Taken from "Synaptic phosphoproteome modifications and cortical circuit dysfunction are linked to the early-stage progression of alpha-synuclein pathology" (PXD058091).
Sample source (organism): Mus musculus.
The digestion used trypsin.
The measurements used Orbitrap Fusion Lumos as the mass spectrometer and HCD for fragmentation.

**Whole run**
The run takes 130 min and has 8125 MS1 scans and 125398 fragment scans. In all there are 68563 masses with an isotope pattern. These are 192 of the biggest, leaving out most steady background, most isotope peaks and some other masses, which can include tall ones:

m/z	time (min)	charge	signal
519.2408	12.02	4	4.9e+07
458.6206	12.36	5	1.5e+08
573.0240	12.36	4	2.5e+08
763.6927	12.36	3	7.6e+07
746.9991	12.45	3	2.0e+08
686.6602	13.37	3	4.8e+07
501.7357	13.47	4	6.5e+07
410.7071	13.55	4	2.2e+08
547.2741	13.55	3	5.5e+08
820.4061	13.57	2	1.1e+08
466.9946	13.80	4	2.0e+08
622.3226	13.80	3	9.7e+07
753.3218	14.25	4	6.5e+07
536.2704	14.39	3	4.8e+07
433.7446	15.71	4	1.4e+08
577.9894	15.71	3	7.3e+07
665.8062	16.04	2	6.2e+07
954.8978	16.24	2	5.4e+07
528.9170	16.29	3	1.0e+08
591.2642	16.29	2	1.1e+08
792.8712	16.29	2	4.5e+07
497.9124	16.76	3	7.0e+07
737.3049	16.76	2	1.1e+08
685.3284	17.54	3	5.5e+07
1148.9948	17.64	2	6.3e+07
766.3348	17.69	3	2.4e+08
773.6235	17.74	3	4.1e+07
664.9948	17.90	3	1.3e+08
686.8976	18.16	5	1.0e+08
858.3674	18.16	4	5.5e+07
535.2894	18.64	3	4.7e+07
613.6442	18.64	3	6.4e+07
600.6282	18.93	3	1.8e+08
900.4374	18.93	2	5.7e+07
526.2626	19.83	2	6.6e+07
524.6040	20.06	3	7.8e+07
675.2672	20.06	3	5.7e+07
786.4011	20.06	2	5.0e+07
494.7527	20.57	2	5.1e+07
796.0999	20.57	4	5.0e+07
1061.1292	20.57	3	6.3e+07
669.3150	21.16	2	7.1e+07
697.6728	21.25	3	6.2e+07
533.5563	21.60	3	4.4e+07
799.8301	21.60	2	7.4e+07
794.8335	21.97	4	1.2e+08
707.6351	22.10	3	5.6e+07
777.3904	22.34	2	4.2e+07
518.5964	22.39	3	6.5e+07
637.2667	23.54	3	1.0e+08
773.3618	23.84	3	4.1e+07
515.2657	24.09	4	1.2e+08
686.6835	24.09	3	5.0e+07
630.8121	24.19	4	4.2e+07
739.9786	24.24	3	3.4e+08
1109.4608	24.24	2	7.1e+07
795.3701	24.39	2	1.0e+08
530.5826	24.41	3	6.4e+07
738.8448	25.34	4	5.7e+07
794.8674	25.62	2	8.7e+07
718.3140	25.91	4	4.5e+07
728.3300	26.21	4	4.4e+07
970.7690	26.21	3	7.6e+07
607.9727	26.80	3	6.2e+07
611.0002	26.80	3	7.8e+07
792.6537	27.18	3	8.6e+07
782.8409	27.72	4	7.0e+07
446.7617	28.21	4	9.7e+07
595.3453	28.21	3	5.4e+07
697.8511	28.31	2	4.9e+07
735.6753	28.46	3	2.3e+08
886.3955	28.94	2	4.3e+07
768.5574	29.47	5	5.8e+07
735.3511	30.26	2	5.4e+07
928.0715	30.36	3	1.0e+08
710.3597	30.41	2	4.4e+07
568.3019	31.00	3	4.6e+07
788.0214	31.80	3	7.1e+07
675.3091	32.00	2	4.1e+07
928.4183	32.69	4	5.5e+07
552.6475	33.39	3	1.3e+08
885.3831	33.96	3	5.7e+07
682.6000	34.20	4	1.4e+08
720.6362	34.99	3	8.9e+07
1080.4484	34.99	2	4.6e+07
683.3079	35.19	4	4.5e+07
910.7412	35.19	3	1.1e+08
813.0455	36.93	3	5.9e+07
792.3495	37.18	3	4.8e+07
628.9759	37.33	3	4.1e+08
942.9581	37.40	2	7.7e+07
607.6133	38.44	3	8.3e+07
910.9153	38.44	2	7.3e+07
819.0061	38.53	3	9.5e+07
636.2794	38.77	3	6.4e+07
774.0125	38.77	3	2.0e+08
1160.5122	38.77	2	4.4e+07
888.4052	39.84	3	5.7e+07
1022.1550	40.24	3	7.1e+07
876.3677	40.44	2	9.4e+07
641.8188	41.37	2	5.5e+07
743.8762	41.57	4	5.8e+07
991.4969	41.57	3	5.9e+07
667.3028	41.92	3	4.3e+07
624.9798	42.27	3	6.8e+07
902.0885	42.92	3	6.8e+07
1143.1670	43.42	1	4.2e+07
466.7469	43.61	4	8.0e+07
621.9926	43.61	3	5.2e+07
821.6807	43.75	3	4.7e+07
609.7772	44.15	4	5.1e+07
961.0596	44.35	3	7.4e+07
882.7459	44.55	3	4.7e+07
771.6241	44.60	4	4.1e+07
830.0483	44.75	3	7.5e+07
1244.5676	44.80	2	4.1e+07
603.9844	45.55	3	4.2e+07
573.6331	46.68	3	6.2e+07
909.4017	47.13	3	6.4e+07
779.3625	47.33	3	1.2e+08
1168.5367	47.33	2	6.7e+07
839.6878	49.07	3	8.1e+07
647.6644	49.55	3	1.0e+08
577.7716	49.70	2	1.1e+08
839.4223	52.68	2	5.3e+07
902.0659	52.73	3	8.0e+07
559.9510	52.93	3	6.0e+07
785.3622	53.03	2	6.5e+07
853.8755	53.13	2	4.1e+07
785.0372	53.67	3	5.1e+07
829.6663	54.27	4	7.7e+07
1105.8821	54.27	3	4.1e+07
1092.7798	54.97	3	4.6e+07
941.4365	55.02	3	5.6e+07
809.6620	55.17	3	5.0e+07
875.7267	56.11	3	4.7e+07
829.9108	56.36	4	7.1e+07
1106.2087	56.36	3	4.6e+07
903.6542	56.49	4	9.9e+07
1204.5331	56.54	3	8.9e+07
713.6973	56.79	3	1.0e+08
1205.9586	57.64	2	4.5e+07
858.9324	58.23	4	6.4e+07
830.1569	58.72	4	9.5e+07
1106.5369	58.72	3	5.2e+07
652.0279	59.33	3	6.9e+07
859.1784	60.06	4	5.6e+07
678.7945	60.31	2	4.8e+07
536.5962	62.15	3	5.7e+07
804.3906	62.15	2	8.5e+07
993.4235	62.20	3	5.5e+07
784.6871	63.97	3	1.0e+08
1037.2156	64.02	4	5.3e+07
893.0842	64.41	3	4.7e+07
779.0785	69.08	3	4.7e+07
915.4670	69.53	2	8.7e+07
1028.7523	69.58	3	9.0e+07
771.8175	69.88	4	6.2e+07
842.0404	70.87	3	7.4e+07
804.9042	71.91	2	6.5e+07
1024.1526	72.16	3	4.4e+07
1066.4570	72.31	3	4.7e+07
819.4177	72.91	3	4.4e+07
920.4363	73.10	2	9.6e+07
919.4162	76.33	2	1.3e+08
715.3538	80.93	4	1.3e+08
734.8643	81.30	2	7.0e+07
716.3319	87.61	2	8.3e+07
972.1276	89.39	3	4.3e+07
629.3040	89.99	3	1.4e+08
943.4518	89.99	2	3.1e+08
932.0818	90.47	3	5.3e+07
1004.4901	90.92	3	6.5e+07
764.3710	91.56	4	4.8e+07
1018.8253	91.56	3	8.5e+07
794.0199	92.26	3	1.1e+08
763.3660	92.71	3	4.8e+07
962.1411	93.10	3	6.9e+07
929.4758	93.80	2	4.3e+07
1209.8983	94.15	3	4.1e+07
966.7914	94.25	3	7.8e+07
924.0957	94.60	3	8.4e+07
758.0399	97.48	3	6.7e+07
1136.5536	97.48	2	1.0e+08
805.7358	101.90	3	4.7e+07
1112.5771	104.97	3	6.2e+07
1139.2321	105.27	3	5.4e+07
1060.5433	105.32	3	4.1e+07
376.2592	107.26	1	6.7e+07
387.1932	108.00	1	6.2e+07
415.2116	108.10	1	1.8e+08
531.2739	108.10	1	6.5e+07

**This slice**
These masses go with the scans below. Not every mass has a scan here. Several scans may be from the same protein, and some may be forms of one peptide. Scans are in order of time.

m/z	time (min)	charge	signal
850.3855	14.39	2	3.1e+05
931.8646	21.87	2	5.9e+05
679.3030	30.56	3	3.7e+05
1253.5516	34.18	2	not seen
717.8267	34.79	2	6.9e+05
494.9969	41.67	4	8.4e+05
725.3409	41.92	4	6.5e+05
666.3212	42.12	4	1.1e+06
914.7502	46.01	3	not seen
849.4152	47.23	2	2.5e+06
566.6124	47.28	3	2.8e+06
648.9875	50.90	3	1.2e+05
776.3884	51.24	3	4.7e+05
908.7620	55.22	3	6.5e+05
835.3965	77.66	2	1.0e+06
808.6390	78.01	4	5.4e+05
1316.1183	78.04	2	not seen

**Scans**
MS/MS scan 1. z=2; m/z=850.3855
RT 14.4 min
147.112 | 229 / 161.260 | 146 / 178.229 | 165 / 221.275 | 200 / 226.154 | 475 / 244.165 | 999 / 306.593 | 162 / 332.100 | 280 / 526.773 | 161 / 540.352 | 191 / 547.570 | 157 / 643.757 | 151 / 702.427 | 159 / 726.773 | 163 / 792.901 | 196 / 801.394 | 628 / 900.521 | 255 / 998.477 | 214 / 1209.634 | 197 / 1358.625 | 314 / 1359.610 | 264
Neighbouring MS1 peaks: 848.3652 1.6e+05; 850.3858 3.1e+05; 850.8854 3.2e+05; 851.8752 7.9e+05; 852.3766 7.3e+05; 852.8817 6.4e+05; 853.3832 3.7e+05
Possible sequences:
* NGC(cam)QLEGPHS(ph)PAKPK, probable
Interpreted peaks: 244.165: y2 | 801.394: p-H3PO4^2 | 226.154: y2-H2O | 1358.625: b13-H3PO4 | 332.100: b3 | 147.112: y1 | 998.477: y9 | 540.352: y5

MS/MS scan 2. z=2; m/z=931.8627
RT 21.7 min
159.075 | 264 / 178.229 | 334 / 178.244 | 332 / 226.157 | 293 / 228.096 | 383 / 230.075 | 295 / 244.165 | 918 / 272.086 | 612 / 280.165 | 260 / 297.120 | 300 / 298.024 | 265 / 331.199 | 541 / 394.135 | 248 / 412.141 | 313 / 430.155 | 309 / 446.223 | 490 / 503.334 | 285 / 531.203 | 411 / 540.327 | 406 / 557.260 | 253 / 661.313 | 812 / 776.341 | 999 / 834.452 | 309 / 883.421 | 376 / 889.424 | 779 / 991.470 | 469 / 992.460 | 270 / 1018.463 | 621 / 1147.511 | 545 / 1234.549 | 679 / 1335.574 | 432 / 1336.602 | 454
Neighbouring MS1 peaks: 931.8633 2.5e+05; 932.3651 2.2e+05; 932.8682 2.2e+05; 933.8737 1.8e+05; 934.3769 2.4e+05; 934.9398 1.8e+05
Possible sequences: unknown

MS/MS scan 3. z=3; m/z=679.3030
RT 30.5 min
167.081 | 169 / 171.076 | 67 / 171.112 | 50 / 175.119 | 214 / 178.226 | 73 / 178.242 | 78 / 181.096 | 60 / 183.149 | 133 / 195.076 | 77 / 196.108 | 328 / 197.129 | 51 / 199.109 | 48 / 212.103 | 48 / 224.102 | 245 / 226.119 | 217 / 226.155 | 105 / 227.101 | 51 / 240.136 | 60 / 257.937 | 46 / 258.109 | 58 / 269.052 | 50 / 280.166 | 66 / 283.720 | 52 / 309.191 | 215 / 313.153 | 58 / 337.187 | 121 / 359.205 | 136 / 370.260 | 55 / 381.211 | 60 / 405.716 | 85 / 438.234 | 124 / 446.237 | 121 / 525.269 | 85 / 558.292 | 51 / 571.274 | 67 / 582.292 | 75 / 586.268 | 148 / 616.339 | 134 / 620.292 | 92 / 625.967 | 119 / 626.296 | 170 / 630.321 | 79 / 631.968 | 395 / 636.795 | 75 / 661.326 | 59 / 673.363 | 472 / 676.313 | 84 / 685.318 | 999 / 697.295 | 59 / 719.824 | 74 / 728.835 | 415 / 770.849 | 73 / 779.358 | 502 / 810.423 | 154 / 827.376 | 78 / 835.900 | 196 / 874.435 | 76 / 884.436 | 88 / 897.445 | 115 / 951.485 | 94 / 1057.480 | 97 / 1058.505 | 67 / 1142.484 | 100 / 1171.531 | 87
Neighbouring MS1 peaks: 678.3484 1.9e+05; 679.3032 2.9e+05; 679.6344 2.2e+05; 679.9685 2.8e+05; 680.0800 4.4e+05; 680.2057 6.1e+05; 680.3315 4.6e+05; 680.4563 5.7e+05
Possible sequences:
* TS(ph)PLTSPTNC(cam)SHGGLSPSR, probable
* T(ph)SPLTSPTNC(cam)SHGGLSPSR, outside chance
Too few site-determining ions to place the modification firmly.
Interpreted peaks, taking the likeliest candidate: 685.318: y13^2 | 779.358: y15^2 | 673.363: y7 | 728.835: y14^2 | 175.119: y1 | 835.900: y16^2 | 810.423: y8 | 586.268: y11^2 | 359.205: y3 | 616.339: y6 | 337.187: y7^2 | 446.237: y4 | 897.445: y9 | 1057.480: y10 | 884.436: y17^2 | 1171.531: y11 | 405.716: y8^2 | 676.313: y13-H2O^2 | 827.376: y16-NH3^2 | 636.795: y12^2 | 719.824: y14-H2O^2 | 770.849: y15-NH3^2 | 171.076: b2-H3PO4 | 280.166: y5^2 | 181.096: internal-PT-H2O | 381.211: b4-H3PO4 | 313.153: internal-PTN | 171.112: internal-GL | 269.052: b2 | 199.109: internal-PT

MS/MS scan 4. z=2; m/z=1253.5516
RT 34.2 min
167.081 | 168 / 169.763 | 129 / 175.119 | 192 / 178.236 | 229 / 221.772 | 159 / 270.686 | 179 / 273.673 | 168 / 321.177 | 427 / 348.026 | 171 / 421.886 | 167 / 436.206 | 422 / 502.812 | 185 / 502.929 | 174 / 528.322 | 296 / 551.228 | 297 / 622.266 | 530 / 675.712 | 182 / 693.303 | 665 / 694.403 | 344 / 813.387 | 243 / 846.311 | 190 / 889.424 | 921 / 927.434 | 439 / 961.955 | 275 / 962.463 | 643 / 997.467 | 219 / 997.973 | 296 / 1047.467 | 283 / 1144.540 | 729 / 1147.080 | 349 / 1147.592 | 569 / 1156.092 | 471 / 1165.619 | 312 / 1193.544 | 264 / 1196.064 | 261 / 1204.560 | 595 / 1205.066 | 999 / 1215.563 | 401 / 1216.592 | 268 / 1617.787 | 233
Possible sequences:
* GLEDAPSPS(ph)KGGDAPSAPVAADDSSK, uncertain
* GLEDAPS(ph)PSKGGDAPSAPVAADDSSK, outside chance
Too few site-determining ions to place the modification firmly.
Interpreted peaks, taking the likeliest candidate: 1205.066: p-H3PO4^2 13C | 889.424: y9 | 1144.540: y12 | 693.303: y7 | 1204.560: p-H3PO4^2 | 622.266: y6 | 321.177: y3 | 436.206: y4 | 551.228: y5 | 997.973: y22-H3PO4^2 13C | 961.955: y21-H3PO4^2 | 1193.544: b13-H3PO4 | 997.467: y22-H3PO4^2

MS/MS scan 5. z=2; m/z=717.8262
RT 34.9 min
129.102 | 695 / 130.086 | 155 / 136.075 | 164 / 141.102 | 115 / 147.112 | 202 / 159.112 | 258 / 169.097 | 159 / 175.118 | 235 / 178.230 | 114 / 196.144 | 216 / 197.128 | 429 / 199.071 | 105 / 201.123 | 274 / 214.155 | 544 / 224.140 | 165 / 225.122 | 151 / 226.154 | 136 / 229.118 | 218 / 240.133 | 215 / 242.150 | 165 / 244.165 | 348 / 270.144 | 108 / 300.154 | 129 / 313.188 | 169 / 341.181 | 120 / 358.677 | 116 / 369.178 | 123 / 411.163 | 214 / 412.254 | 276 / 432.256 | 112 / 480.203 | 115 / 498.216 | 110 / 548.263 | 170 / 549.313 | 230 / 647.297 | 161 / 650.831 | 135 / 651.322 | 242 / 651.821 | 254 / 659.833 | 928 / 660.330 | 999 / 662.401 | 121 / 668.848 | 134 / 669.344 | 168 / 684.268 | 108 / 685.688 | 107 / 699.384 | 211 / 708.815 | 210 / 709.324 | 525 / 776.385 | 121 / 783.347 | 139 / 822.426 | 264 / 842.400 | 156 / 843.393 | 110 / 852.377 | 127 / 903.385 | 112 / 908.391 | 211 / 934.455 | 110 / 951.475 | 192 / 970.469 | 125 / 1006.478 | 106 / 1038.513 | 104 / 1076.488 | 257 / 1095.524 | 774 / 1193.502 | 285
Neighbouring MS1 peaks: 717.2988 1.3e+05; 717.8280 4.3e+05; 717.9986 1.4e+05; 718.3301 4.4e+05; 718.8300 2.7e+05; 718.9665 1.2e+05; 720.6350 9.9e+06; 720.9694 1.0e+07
Possible sequences:
* QLGSEC(cam)LHVS(ph)PK, secure
Interpreted peaks: 1095.524: y10-H3PO4 | 129.102: y1-H2O | 214.155: a2 | 244.165: y2 | 1193.502: y10 | 412.254: y4-H3PO4 | 822.426: y7-H3PO4 | 549.313: y5-H3PO4 | 411.163: y3 | 908.391: b8-NH3 | 708.815: p-H2O^2 | 147.112: y1 | 951.475: y8-H3PO4 | 548.263: y10-H3PO4^2 | 313.188: y3-H3PO4 | 224.140: b2-H2O | 242.150: b2 | 647.297: y5 | 130.086: y1-NH3 | 225.122: b2-NH3 | 226.154: y2-H2O | 369.178: b4-NH3 | 662.401: y6-H3PO4 | 903.385: y7-NH3 | 498.216: b5-NH3 | 1006.478: b9-H2O

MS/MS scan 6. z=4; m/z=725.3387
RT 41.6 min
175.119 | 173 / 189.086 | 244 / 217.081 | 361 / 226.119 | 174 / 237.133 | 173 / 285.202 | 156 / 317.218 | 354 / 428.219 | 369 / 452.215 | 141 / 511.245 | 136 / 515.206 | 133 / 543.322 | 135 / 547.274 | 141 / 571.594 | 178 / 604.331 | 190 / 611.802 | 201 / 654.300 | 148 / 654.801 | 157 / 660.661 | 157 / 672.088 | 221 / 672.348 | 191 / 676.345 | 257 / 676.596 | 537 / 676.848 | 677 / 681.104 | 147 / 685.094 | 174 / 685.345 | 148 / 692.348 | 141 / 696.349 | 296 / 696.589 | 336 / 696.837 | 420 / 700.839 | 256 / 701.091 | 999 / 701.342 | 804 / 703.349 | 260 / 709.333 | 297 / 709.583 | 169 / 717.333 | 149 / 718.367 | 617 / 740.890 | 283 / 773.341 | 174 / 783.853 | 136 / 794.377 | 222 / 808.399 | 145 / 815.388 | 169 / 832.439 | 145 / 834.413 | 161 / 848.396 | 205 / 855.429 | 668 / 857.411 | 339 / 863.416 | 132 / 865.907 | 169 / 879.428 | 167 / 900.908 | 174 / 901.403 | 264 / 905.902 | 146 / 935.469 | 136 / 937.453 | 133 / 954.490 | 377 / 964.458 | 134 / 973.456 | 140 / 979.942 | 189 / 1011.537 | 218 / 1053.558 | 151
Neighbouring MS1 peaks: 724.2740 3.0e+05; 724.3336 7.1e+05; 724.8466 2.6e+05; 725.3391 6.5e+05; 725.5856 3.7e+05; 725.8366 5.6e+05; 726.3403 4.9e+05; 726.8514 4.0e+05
Possible sequences:
* RKS(ph)SSS(ph)VHLM(ox)EPQTTVVHNATDGIK, outside chance
* RKS(ph)SS(ph)SVHLM(ox)EPQTTVVHNATDGIK, outside chance
* RKS(ph)S(ph)SSVHLM(ox)EPQTTVVHNATDGIK, outside chance
* RKSS(ph)S(ph)SVHLM(ox)EPQTTVVHNATDGIK, outside chance
Too few site-determining ions to place the modification firmly.
Interpreted peaks, taking the likeliest candidate: 701.342: y7-NH3 | 855.429: y8 | 718.367: y7 | 954.490: y9 | 428.219: y8^2 | 317.218: y3 | 709.333: p-CH4SO^4 | 740.890: y14^2 | 700.839: p-H3PO4^4 | 604.331: y6 | 773.341: b13-H3PO4^2 | 709.583: p-CH4SO^4 13C | 285.202: b2 | 1053.558: y10 | 973.456: b17-H3PO4^2 | 935.469: y17^2 | 515.206: b8^2

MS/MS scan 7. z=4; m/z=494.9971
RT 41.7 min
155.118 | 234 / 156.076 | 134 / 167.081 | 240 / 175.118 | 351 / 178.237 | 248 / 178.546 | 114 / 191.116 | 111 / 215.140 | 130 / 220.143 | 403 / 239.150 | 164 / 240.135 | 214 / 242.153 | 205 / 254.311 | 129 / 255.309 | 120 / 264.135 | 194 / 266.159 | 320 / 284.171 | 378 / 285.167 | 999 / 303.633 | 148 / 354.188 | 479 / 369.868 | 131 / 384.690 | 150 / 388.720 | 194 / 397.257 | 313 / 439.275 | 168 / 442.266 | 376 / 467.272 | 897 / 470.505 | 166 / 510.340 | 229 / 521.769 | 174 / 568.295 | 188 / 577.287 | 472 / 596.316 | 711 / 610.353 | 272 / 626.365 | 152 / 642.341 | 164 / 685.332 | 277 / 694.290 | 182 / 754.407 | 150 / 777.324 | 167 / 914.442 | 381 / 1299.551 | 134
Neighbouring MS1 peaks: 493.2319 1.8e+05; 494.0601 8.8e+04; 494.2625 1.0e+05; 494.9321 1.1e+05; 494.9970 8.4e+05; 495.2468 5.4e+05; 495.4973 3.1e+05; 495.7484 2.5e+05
Possible sequences:
* RQS(ph)LELQKC(cam)EDILHK, secure
Interpreted peaks: 285.167: b2 | 467.272: b4-H3PO4 | 596.316: b5-H3PO4 | 354.188: b3-H3PO4 | 577.287: y9-NH3^2 | 914.442: y7 | 284.171: y2 | 266.159: y2-H2O | 397.257: y3 | 685.332: b11-H3PO4^2 | 510.340: y4 | 694.290: b5 | 521.769: y8^2 | 470.505: p-H3PO4^4 | 642.341: y10^2 | 754.407: y6

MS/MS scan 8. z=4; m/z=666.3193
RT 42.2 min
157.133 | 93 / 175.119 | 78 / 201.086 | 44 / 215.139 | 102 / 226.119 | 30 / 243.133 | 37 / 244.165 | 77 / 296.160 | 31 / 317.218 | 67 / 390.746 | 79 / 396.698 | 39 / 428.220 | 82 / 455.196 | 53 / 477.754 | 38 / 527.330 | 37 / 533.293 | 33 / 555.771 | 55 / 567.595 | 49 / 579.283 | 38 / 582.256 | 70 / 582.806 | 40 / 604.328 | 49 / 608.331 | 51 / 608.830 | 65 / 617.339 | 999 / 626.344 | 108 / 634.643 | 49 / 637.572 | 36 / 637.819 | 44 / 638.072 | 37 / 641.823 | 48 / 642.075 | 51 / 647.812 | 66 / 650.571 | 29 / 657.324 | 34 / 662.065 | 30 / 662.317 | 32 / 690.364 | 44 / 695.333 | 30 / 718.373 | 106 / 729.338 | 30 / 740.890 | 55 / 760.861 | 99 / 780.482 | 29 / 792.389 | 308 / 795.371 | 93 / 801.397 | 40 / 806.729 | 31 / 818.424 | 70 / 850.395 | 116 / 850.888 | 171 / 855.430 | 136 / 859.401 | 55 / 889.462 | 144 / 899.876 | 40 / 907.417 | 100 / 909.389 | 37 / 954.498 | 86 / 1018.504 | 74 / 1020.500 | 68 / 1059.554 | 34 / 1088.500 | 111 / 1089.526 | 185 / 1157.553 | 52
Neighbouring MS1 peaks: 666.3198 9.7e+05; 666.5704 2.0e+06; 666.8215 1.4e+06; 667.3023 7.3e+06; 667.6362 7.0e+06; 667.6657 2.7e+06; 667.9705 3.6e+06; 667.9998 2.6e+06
Possible sequences:
* KSSSS(ph)VHLM(ox)EPQTTVVHNATDGIK, outside chance
* KSSS(ph)SVHLM(ox)EPQTTVVHNATDGIK, outside chance
* KS(ph)SSSVHLM(ox)EPQTTVVHNATDGIK, outside chance
* KSS(ph)SSVHLM(ox)EPQTTVVHNATDGIK, outside chance
Too few site-determining ions to place the modification firmly.
Interpreted peaks, taking the likeliest candidate: 855.430: y8 | 718.373: y7 | 954.498: y9 | 428.220: y8^2 | 317.218: y3 | 740.890: y14^2 | 642.075: p-H3PO4^4 13C | 604.328: y6 | 641.823: p-H3PO4^4 | 477.754: y9^2 | 533.293: y5 | 662.317: p-NH3^4 13C | 662.065: p-NH3^4
Another precursor seems to contribute: ELAEAQDDSILK (2+, m/z 666.34): 243.133: b2 | 690.364: y6 | 818.424: y7 | 889.462: y8 | 1018.504: y9

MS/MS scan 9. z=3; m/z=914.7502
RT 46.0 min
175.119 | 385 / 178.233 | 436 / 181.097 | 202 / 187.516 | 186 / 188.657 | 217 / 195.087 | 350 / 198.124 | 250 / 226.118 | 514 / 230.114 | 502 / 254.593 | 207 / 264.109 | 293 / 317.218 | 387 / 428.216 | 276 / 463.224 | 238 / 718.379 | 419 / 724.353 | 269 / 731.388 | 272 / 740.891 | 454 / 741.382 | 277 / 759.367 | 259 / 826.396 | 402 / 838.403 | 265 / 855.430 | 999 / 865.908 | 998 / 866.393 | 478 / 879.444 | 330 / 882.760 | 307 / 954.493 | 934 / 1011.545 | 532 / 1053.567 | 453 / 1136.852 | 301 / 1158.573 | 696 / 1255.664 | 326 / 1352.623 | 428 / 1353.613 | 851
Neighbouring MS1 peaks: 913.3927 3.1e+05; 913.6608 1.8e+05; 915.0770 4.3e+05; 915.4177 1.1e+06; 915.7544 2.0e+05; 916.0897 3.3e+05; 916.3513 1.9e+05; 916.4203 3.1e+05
Possible sequences:
* KS(ph)SSS(ph)VHLM(ox)EPQTTVVHNATDGIK, outside chance
* KS(ph)SS(ph)SVHLM(ox)EPQTTVVHNATDGIK, outside chance
* KS(ph)S(ph)SSVHLM(ox)EPQTTVVHNATDGIK, outside chance
* KSSS(ph)S(ph)VHLM(ox)EPQTTVVHNATDGIK, outside chance
Too few site-determining ions to place the modification firmly.
Interpreted peaks, taking the likeliest candidate: 855.430: y8 | 954.493: y9 | 740.891: y14^2 | 1053.567: y10 | 718.379: y7 | 317.218: y3 | 1255.664: y12 | 428.216: y8^2 | 838.403: y8-NH3 | 198.124: b2-H3PO4

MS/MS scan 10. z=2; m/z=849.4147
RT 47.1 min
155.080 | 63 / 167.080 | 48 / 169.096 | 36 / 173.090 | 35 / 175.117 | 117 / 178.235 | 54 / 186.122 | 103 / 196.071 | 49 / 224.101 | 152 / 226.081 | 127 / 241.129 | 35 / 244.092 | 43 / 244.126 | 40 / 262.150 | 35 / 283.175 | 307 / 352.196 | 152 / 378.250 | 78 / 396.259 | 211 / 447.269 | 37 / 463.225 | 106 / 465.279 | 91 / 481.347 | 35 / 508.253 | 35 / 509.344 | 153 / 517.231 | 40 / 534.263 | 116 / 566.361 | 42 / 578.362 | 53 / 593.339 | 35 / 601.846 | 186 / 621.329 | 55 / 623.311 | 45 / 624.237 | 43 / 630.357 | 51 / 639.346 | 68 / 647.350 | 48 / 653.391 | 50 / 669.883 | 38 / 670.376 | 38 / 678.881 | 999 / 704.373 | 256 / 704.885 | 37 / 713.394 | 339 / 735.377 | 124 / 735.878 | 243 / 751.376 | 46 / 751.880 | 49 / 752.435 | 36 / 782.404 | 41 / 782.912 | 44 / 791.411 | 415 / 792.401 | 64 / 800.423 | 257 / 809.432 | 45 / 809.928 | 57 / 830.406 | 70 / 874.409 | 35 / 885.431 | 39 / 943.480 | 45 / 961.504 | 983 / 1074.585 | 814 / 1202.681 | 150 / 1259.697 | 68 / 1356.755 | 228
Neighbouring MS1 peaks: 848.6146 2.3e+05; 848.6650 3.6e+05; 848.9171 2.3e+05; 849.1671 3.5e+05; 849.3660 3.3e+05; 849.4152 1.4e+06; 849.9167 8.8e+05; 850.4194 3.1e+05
Possible sequences:
* SSS(ph)PGKLLGSGLAGGSSR, probable
Interpreted peaks: 678.881: y15^2 | 961.504: y11 | 1074.585: y12 | 791.411: y9 | 713.394: y16-H3PO4^2 | 283.175: internal-PGK | 800.423: p-H3PO4^2 | 704.373: y8 | 1356.755: y15 | 396.259: internal-PGKL | 601.846: y13^2 | 509.344: internal-PGKLL | 1202.681: y13 | 175.117: y1 | 534.263: y6 | 463.225: y5 | 186.122: internal-GK | 830.406: y10-H2O | 1259.697: y14 | 639.346: b7-H3PO4 | 155.080: internal-PG | 630.357: y14^2 | 647.350: y7 | 943.480: y11-H2O | 624.237: b6 | 244.092: b3-H3PO4 | 566.361: internal-PGKLLG | 517.231: y6-NH3 | 670.376: y15-NH3^2 | 669.883: y15-H2O^2 | 752.435: b8-H3PO4 | 262.150: y2 | 593.339: y13-NH3^2

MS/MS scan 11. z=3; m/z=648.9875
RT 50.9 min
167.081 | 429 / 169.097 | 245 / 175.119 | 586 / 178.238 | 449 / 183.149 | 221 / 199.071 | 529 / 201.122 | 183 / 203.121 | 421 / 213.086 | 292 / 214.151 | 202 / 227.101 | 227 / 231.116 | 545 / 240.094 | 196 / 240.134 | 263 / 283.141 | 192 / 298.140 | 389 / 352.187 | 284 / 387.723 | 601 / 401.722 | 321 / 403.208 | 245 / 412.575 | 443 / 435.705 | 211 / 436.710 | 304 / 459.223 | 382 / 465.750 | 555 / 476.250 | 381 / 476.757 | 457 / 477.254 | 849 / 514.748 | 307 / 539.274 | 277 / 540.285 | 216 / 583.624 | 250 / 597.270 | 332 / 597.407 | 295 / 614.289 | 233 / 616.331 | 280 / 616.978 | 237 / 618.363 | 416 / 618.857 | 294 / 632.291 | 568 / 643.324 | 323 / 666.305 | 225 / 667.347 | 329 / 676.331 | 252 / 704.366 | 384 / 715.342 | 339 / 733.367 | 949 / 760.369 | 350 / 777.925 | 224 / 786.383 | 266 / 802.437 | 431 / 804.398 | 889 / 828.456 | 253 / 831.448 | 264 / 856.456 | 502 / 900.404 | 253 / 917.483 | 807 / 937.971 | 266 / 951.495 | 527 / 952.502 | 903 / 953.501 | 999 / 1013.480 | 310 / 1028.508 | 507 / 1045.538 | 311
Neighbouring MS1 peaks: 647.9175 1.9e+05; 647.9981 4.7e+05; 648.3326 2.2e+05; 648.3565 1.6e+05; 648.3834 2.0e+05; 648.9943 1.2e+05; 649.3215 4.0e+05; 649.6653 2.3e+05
Possible sequences:
* KRYS(ph)WVQLAGHTGSFK, probable
Interpreted peaks: 733.367: y7 | 804.398: y8 | 917.483: y9 | 465.750: b7-H3PO4^2 | 1028.508: y10-NH3 | 802.437: b6-H3PO4 | 715.342: y7-H2O | 643.324: p-NH3^3 | 401.722: b6-H3PO4^2 | 1045.538: y10 | 514.748: b7^2 | 352.187: b5-H3PO4^2 | 616.331: p-H3PO4^3 | 539.274: y5 | 786.383: y8-H2O | 900.404: b6 | 676.331: y6

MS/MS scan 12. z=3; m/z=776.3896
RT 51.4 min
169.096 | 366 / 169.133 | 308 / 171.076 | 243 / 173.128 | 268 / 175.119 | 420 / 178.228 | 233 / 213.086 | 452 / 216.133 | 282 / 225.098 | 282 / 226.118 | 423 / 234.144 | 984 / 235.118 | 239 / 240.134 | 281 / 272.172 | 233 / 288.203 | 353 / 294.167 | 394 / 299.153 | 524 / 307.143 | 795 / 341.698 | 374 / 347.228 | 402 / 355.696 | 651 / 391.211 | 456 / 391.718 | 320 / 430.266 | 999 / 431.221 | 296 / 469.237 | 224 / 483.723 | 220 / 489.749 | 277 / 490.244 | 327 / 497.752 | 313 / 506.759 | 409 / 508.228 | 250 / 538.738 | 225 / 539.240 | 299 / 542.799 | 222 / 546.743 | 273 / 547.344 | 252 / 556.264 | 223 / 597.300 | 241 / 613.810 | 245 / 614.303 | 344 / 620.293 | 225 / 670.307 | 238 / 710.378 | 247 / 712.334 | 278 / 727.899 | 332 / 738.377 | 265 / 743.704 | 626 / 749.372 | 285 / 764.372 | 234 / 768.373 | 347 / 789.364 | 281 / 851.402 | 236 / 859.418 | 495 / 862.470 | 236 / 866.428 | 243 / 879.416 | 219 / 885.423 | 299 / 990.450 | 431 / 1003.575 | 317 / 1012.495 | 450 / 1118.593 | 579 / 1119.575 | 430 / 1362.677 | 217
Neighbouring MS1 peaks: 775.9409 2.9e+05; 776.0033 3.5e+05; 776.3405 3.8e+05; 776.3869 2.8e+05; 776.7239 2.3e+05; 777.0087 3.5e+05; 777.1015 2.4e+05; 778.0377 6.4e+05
Possible sequences:
* HRHPSLAS(ph)SGVN(deam)GGTQLSILSK, uncertain
* HRHPS(ph)LASSGVNGGTQLSILSK with an M+1 precursor, outside chance
Interpreted peaks, taking the likeliest candidate: 234.144: y2 | 355.696: b6-H2O^2 | 1118.593: y11 | 299.153: b5-H2O^2 | 391.211: b7-H2O^2 | 1012.495: b10-H3PO4 | 506.759: b10-H3PO4^2 | 347.228: y3 | 294.167: b2 | 1003.575: y10 | 885.423: b18-H3PO4^2 | 431.221: b3 | 216.133: y2-H2O | 546.743: b10-H2O^2 | 547.344: y5 | 710.378: b6-H2O | 613.810: b12-H3PO4^2 | 597.300: b5-H2O | 483.723: b8^2

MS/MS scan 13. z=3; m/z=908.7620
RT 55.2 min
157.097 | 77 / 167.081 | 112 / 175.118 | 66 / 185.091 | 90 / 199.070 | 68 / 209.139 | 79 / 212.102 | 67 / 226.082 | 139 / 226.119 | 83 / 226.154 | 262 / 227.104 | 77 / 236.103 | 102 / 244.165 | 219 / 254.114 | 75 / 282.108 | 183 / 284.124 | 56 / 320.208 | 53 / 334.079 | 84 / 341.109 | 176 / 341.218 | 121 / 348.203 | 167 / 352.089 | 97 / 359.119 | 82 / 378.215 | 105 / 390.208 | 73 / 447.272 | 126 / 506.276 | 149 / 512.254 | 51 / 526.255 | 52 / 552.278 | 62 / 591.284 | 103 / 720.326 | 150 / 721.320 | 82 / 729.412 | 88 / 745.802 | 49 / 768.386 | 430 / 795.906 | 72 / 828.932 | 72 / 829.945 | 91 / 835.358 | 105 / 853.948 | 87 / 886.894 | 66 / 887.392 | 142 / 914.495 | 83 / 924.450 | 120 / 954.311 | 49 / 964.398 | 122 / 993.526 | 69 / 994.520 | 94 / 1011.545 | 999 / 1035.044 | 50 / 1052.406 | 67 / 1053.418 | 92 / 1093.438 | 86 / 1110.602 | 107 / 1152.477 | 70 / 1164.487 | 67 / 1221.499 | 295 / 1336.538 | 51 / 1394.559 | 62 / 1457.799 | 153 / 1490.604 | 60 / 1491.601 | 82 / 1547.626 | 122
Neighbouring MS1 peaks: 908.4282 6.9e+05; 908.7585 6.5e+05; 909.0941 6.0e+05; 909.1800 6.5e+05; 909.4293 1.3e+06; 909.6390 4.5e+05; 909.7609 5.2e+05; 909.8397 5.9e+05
Possible sequences:
* ENDMS(ph)PSNNVVPIHVPPTTENKPK, favoured
* ENDMSPS(ph)NNVVPIHVPPTTENKPK, outside chance
Too few site-determining ions to place the modification firmly.
Interpreted peaks, taking the likeliest candidate: 1011.545: y9 | 226.154: y2-H2O | 244.165: y2 | 341.109: b3-H2O | 348.203: internal-PIH | 1457.799: y13 | 506.276: y9^2 | 226.082: b2-H2O | 447.272: internal-VPIH | 1110.602: y10 | 352.089: internal-S(ph)PS | 994.520: y9-NH3 | 729.412: y13^2 | 334.079: internal-S(ph)PS-H2O | 914.495: y8 | 359.119: b3 | 993.526: y9-H2O

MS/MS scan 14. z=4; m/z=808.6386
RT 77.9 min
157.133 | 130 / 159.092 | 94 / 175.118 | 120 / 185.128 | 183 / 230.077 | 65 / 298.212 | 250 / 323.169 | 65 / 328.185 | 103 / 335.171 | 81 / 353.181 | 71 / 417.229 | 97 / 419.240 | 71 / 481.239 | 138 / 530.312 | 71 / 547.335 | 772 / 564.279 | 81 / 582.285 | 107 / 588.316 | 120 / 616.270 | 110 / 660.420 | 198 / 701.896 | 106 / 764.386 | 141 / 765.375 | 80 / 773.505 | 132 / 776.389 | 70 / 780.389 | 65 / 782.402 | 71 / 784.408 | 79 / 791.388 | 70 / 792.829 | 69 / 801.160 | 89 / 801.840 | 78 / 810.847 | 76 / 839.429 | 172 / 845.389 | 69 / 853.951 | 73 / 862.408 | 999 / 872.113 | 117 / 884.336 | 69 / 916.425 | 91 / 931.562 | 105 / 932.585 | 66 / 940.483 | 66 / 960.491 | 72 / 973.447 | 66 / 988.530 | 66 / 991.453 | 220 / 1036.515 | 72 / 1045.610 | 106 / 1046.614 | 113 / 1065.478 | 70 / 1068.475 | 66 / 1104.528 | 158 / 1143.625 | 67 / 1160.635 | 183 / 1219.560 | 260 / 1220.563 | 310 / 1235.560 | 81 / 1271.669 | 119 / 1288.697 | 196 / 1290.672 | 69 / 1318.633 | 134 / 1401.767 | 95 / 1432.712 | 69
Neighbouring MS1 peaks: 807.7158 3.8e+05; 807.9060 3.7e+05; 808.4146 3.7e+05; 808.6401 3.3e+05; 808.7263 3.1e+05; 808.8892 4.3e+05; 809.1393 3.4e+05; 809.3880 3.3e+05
Possible sequences:
* PGPTQTLS(ph)PN(deam)GENNNDIIQDNGTIIPFRK, uncertain
* PGPTQTLS(ph)PNGENNN(deam)DIIQDNGTIIPFRK, outside chance
* PGPTQTLS(ph)PNGENN(deam)NDIIQDNGTIIPFRK, outside chance
* PGPTQTLS(ph)PNGEN(deam)NNDIIQDNGTIIPFRK, outside chance
Interpreted peaks, taking the likeliest candidate: 547.335: y4 | 660.420: y5 | 1288.697: y11 | 1160.635: y10 | 764.386: b8-H3PO4 | 481.239: b5 | 773.505: y6 | 1271.669: y11-NH3 | 1046.614: y9 13C | 582.285: b6 | 1045.610: y9 | 931.562: y8 | 1401.767: y12 | 335.171: b4-H2O | 564.279: b6-H2O | 353.181: b4 | 530.312: y4-NH3 | 1143.625: y10-NH3

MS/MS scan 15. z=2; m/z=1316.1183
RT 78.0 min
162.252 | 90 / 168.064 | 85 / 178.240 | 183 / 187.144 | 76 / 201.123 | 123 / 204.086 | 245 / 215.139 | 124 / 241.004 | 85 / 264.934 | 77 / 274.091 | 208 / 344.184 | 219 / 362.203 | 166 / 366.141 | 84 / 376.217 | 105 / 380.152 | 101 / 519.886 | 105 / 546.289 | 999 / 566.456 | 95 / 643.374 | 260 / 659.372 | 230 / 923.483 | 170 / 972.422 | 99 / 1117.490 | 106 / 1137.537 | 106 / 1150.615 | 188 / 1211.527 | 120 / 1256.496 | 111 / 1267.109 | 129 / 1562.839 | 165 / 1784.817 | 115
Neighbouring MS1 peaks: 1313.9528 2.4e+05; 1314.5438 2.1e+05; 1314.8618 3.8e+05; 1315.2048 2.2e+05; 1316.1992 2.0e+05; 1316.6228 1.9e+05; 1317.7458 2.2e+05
Possible sequences:
* DLTQSPEMS(ph)PTTIQVTYLPSSQK, uncertain
* DLTQS(ph)PEMSPTTIQVTYLPSSQK, outside chance
Too few site-determining ions to place the modification firmly.
Interpreted peaks, taking the likeliest candidate: 546.289: y5 | 659.372: y6 | 1150.615: y10 | 923.483: y8 | 362.203: y3 | 1562.839: y14 | 215.139: internal-LT | 201.123: a2 | 187.144: internal-LT-CO

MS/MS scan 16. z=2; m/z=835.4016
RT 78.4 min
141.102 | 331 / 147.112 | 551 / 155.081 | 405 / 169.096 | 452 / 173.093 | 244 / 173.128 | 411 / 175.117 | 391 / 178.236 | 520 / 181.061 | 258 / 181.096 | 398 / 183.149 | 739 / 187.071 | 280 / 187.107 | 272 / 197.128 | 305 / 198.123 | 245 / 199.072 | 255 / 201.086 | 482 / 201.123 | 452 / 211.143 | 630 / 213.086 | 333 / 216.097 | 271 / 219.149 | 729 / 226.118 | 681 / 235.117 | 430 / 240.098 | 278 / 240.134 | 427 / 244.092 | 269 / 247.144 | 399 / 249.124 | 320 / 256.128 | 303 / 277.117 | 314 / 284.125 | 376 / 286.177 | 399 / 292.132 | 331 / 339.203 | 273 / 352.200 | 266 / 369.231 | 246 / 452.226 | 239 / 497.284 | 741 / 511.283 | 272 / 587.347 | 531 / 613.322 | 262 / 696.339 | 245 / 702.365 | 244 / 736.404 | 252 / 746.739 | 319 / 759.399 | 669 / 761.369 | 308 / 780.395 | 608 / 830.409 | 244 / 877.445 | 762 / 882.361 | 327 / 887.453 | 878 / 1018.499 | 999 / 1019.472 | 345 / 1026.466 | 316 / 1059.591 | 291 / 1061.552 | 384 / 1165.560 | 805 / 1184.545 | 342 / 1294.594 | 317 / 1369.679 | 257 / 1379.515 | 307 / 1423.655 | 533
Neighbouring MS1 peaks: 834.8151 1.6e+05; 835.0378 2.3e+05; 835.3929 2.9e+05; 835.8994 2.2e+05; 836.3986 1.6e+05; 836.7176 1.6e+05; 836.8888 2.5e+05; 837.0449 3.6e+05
Possible sequences:
* VFEEFMQGDAEVLR, secure
Interpreted peaks: 1018.499: y9 | 887.453: y8 | 1165.560: y10 | 219.149: a2 | 759.399: y7 | 1423.655: y12 | 587.347: y5 | 247.144: b2 | 175.117: y1 | 1294.594: y11 | 244.092: internal-GDA | 702.365: y6

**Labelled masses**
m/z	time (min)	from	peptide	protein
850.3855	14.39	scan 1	NGC(cam)QLEGPHS(ph)PAKPK	Tspyl4
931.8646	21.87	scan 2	not assigned	-
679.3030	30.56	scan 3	TS(ph)PLTSPTNC(cam)SHGGLSPSR (site uncertain)	Clasp1
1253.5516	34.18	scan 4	GLEDAPSPS(ph)KGGDAPSAPVAADDSSK (site uncertain)	Tspyl4
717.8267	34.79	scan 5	QLGSEC(cam)LHVS(ph)PK	Acot1
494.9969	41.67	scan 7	RQS(ph)LELQKC(cam)EDILHK	Baz1b
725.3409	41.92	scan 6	RKS(ph)SSS(ph)VHLM(ox)EPQTTVVHNATDGIK (only a guess)	Camk2g, if the peptide is right
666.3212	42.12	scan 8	KSSSS(ph)VHLM(ox)EPQTTVVHNATDGIK (site uncertain)	Camk2g
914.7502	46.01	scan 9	KS(ph)SSS(ph)VHLM(ox)EPQTTVVHNATDGIK (only a guess)	Camk2g, if the peptide is right
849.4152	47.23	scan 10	SSS(ph)PGKLLGSGLAGGSSR	Clasp1
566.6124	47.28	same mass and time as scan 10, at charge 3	SSS(ph)PGKLLGSGLAGGSSR	Clasp1
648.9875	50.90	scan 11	KRYS(ph)WVQLAGHTGSFK	Itpka
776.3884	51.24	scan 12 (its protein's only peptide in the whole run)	HRHPSLAS(ph)SGVN(deam)GGTQLSILSK (modification uncertain)	Adcyap1r1 (rests on one peptide)
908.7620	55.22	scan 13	ENDMS(ph)PSNNVVPIHVPPTTENKPK (site uncertain)	Rab11a
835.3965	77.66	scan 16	VFEEFMQGDAEVLR	Itpka
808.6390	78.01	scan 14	PGPTQTLS(ph)PN(deam)GENNNDIIQDNGTIIPFRK (uncertain)	Mapre2
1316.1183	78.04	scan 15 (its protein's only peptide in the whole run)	DLTQSPEMS(ph)PTTIQVTYLPSSQK (site uncertain)	Protein C1orf43 homolog (Q8R092) (rests on one peptide)

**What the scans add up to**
- Scans 1 and 4: 2 peptides of Testis-specific Y-encoded-like protein 4 (Tspyl4, Q8VD63). These scans cover residues 81-121 of its 406 residues.
- Scans 3 and 10: 2 peptides of CLIP-associating protein 1 (Clasp1, Q80TV8). These scans cover residues 686-703 and 1105-1123 of its 1535 residues.
- Scans 11 and 16: 2 peptides of Inositol-trisphosphate 3-kinase A (Itpka, Q8R071). These scans cover residues 182-197 and 356-369 of its 459 residues.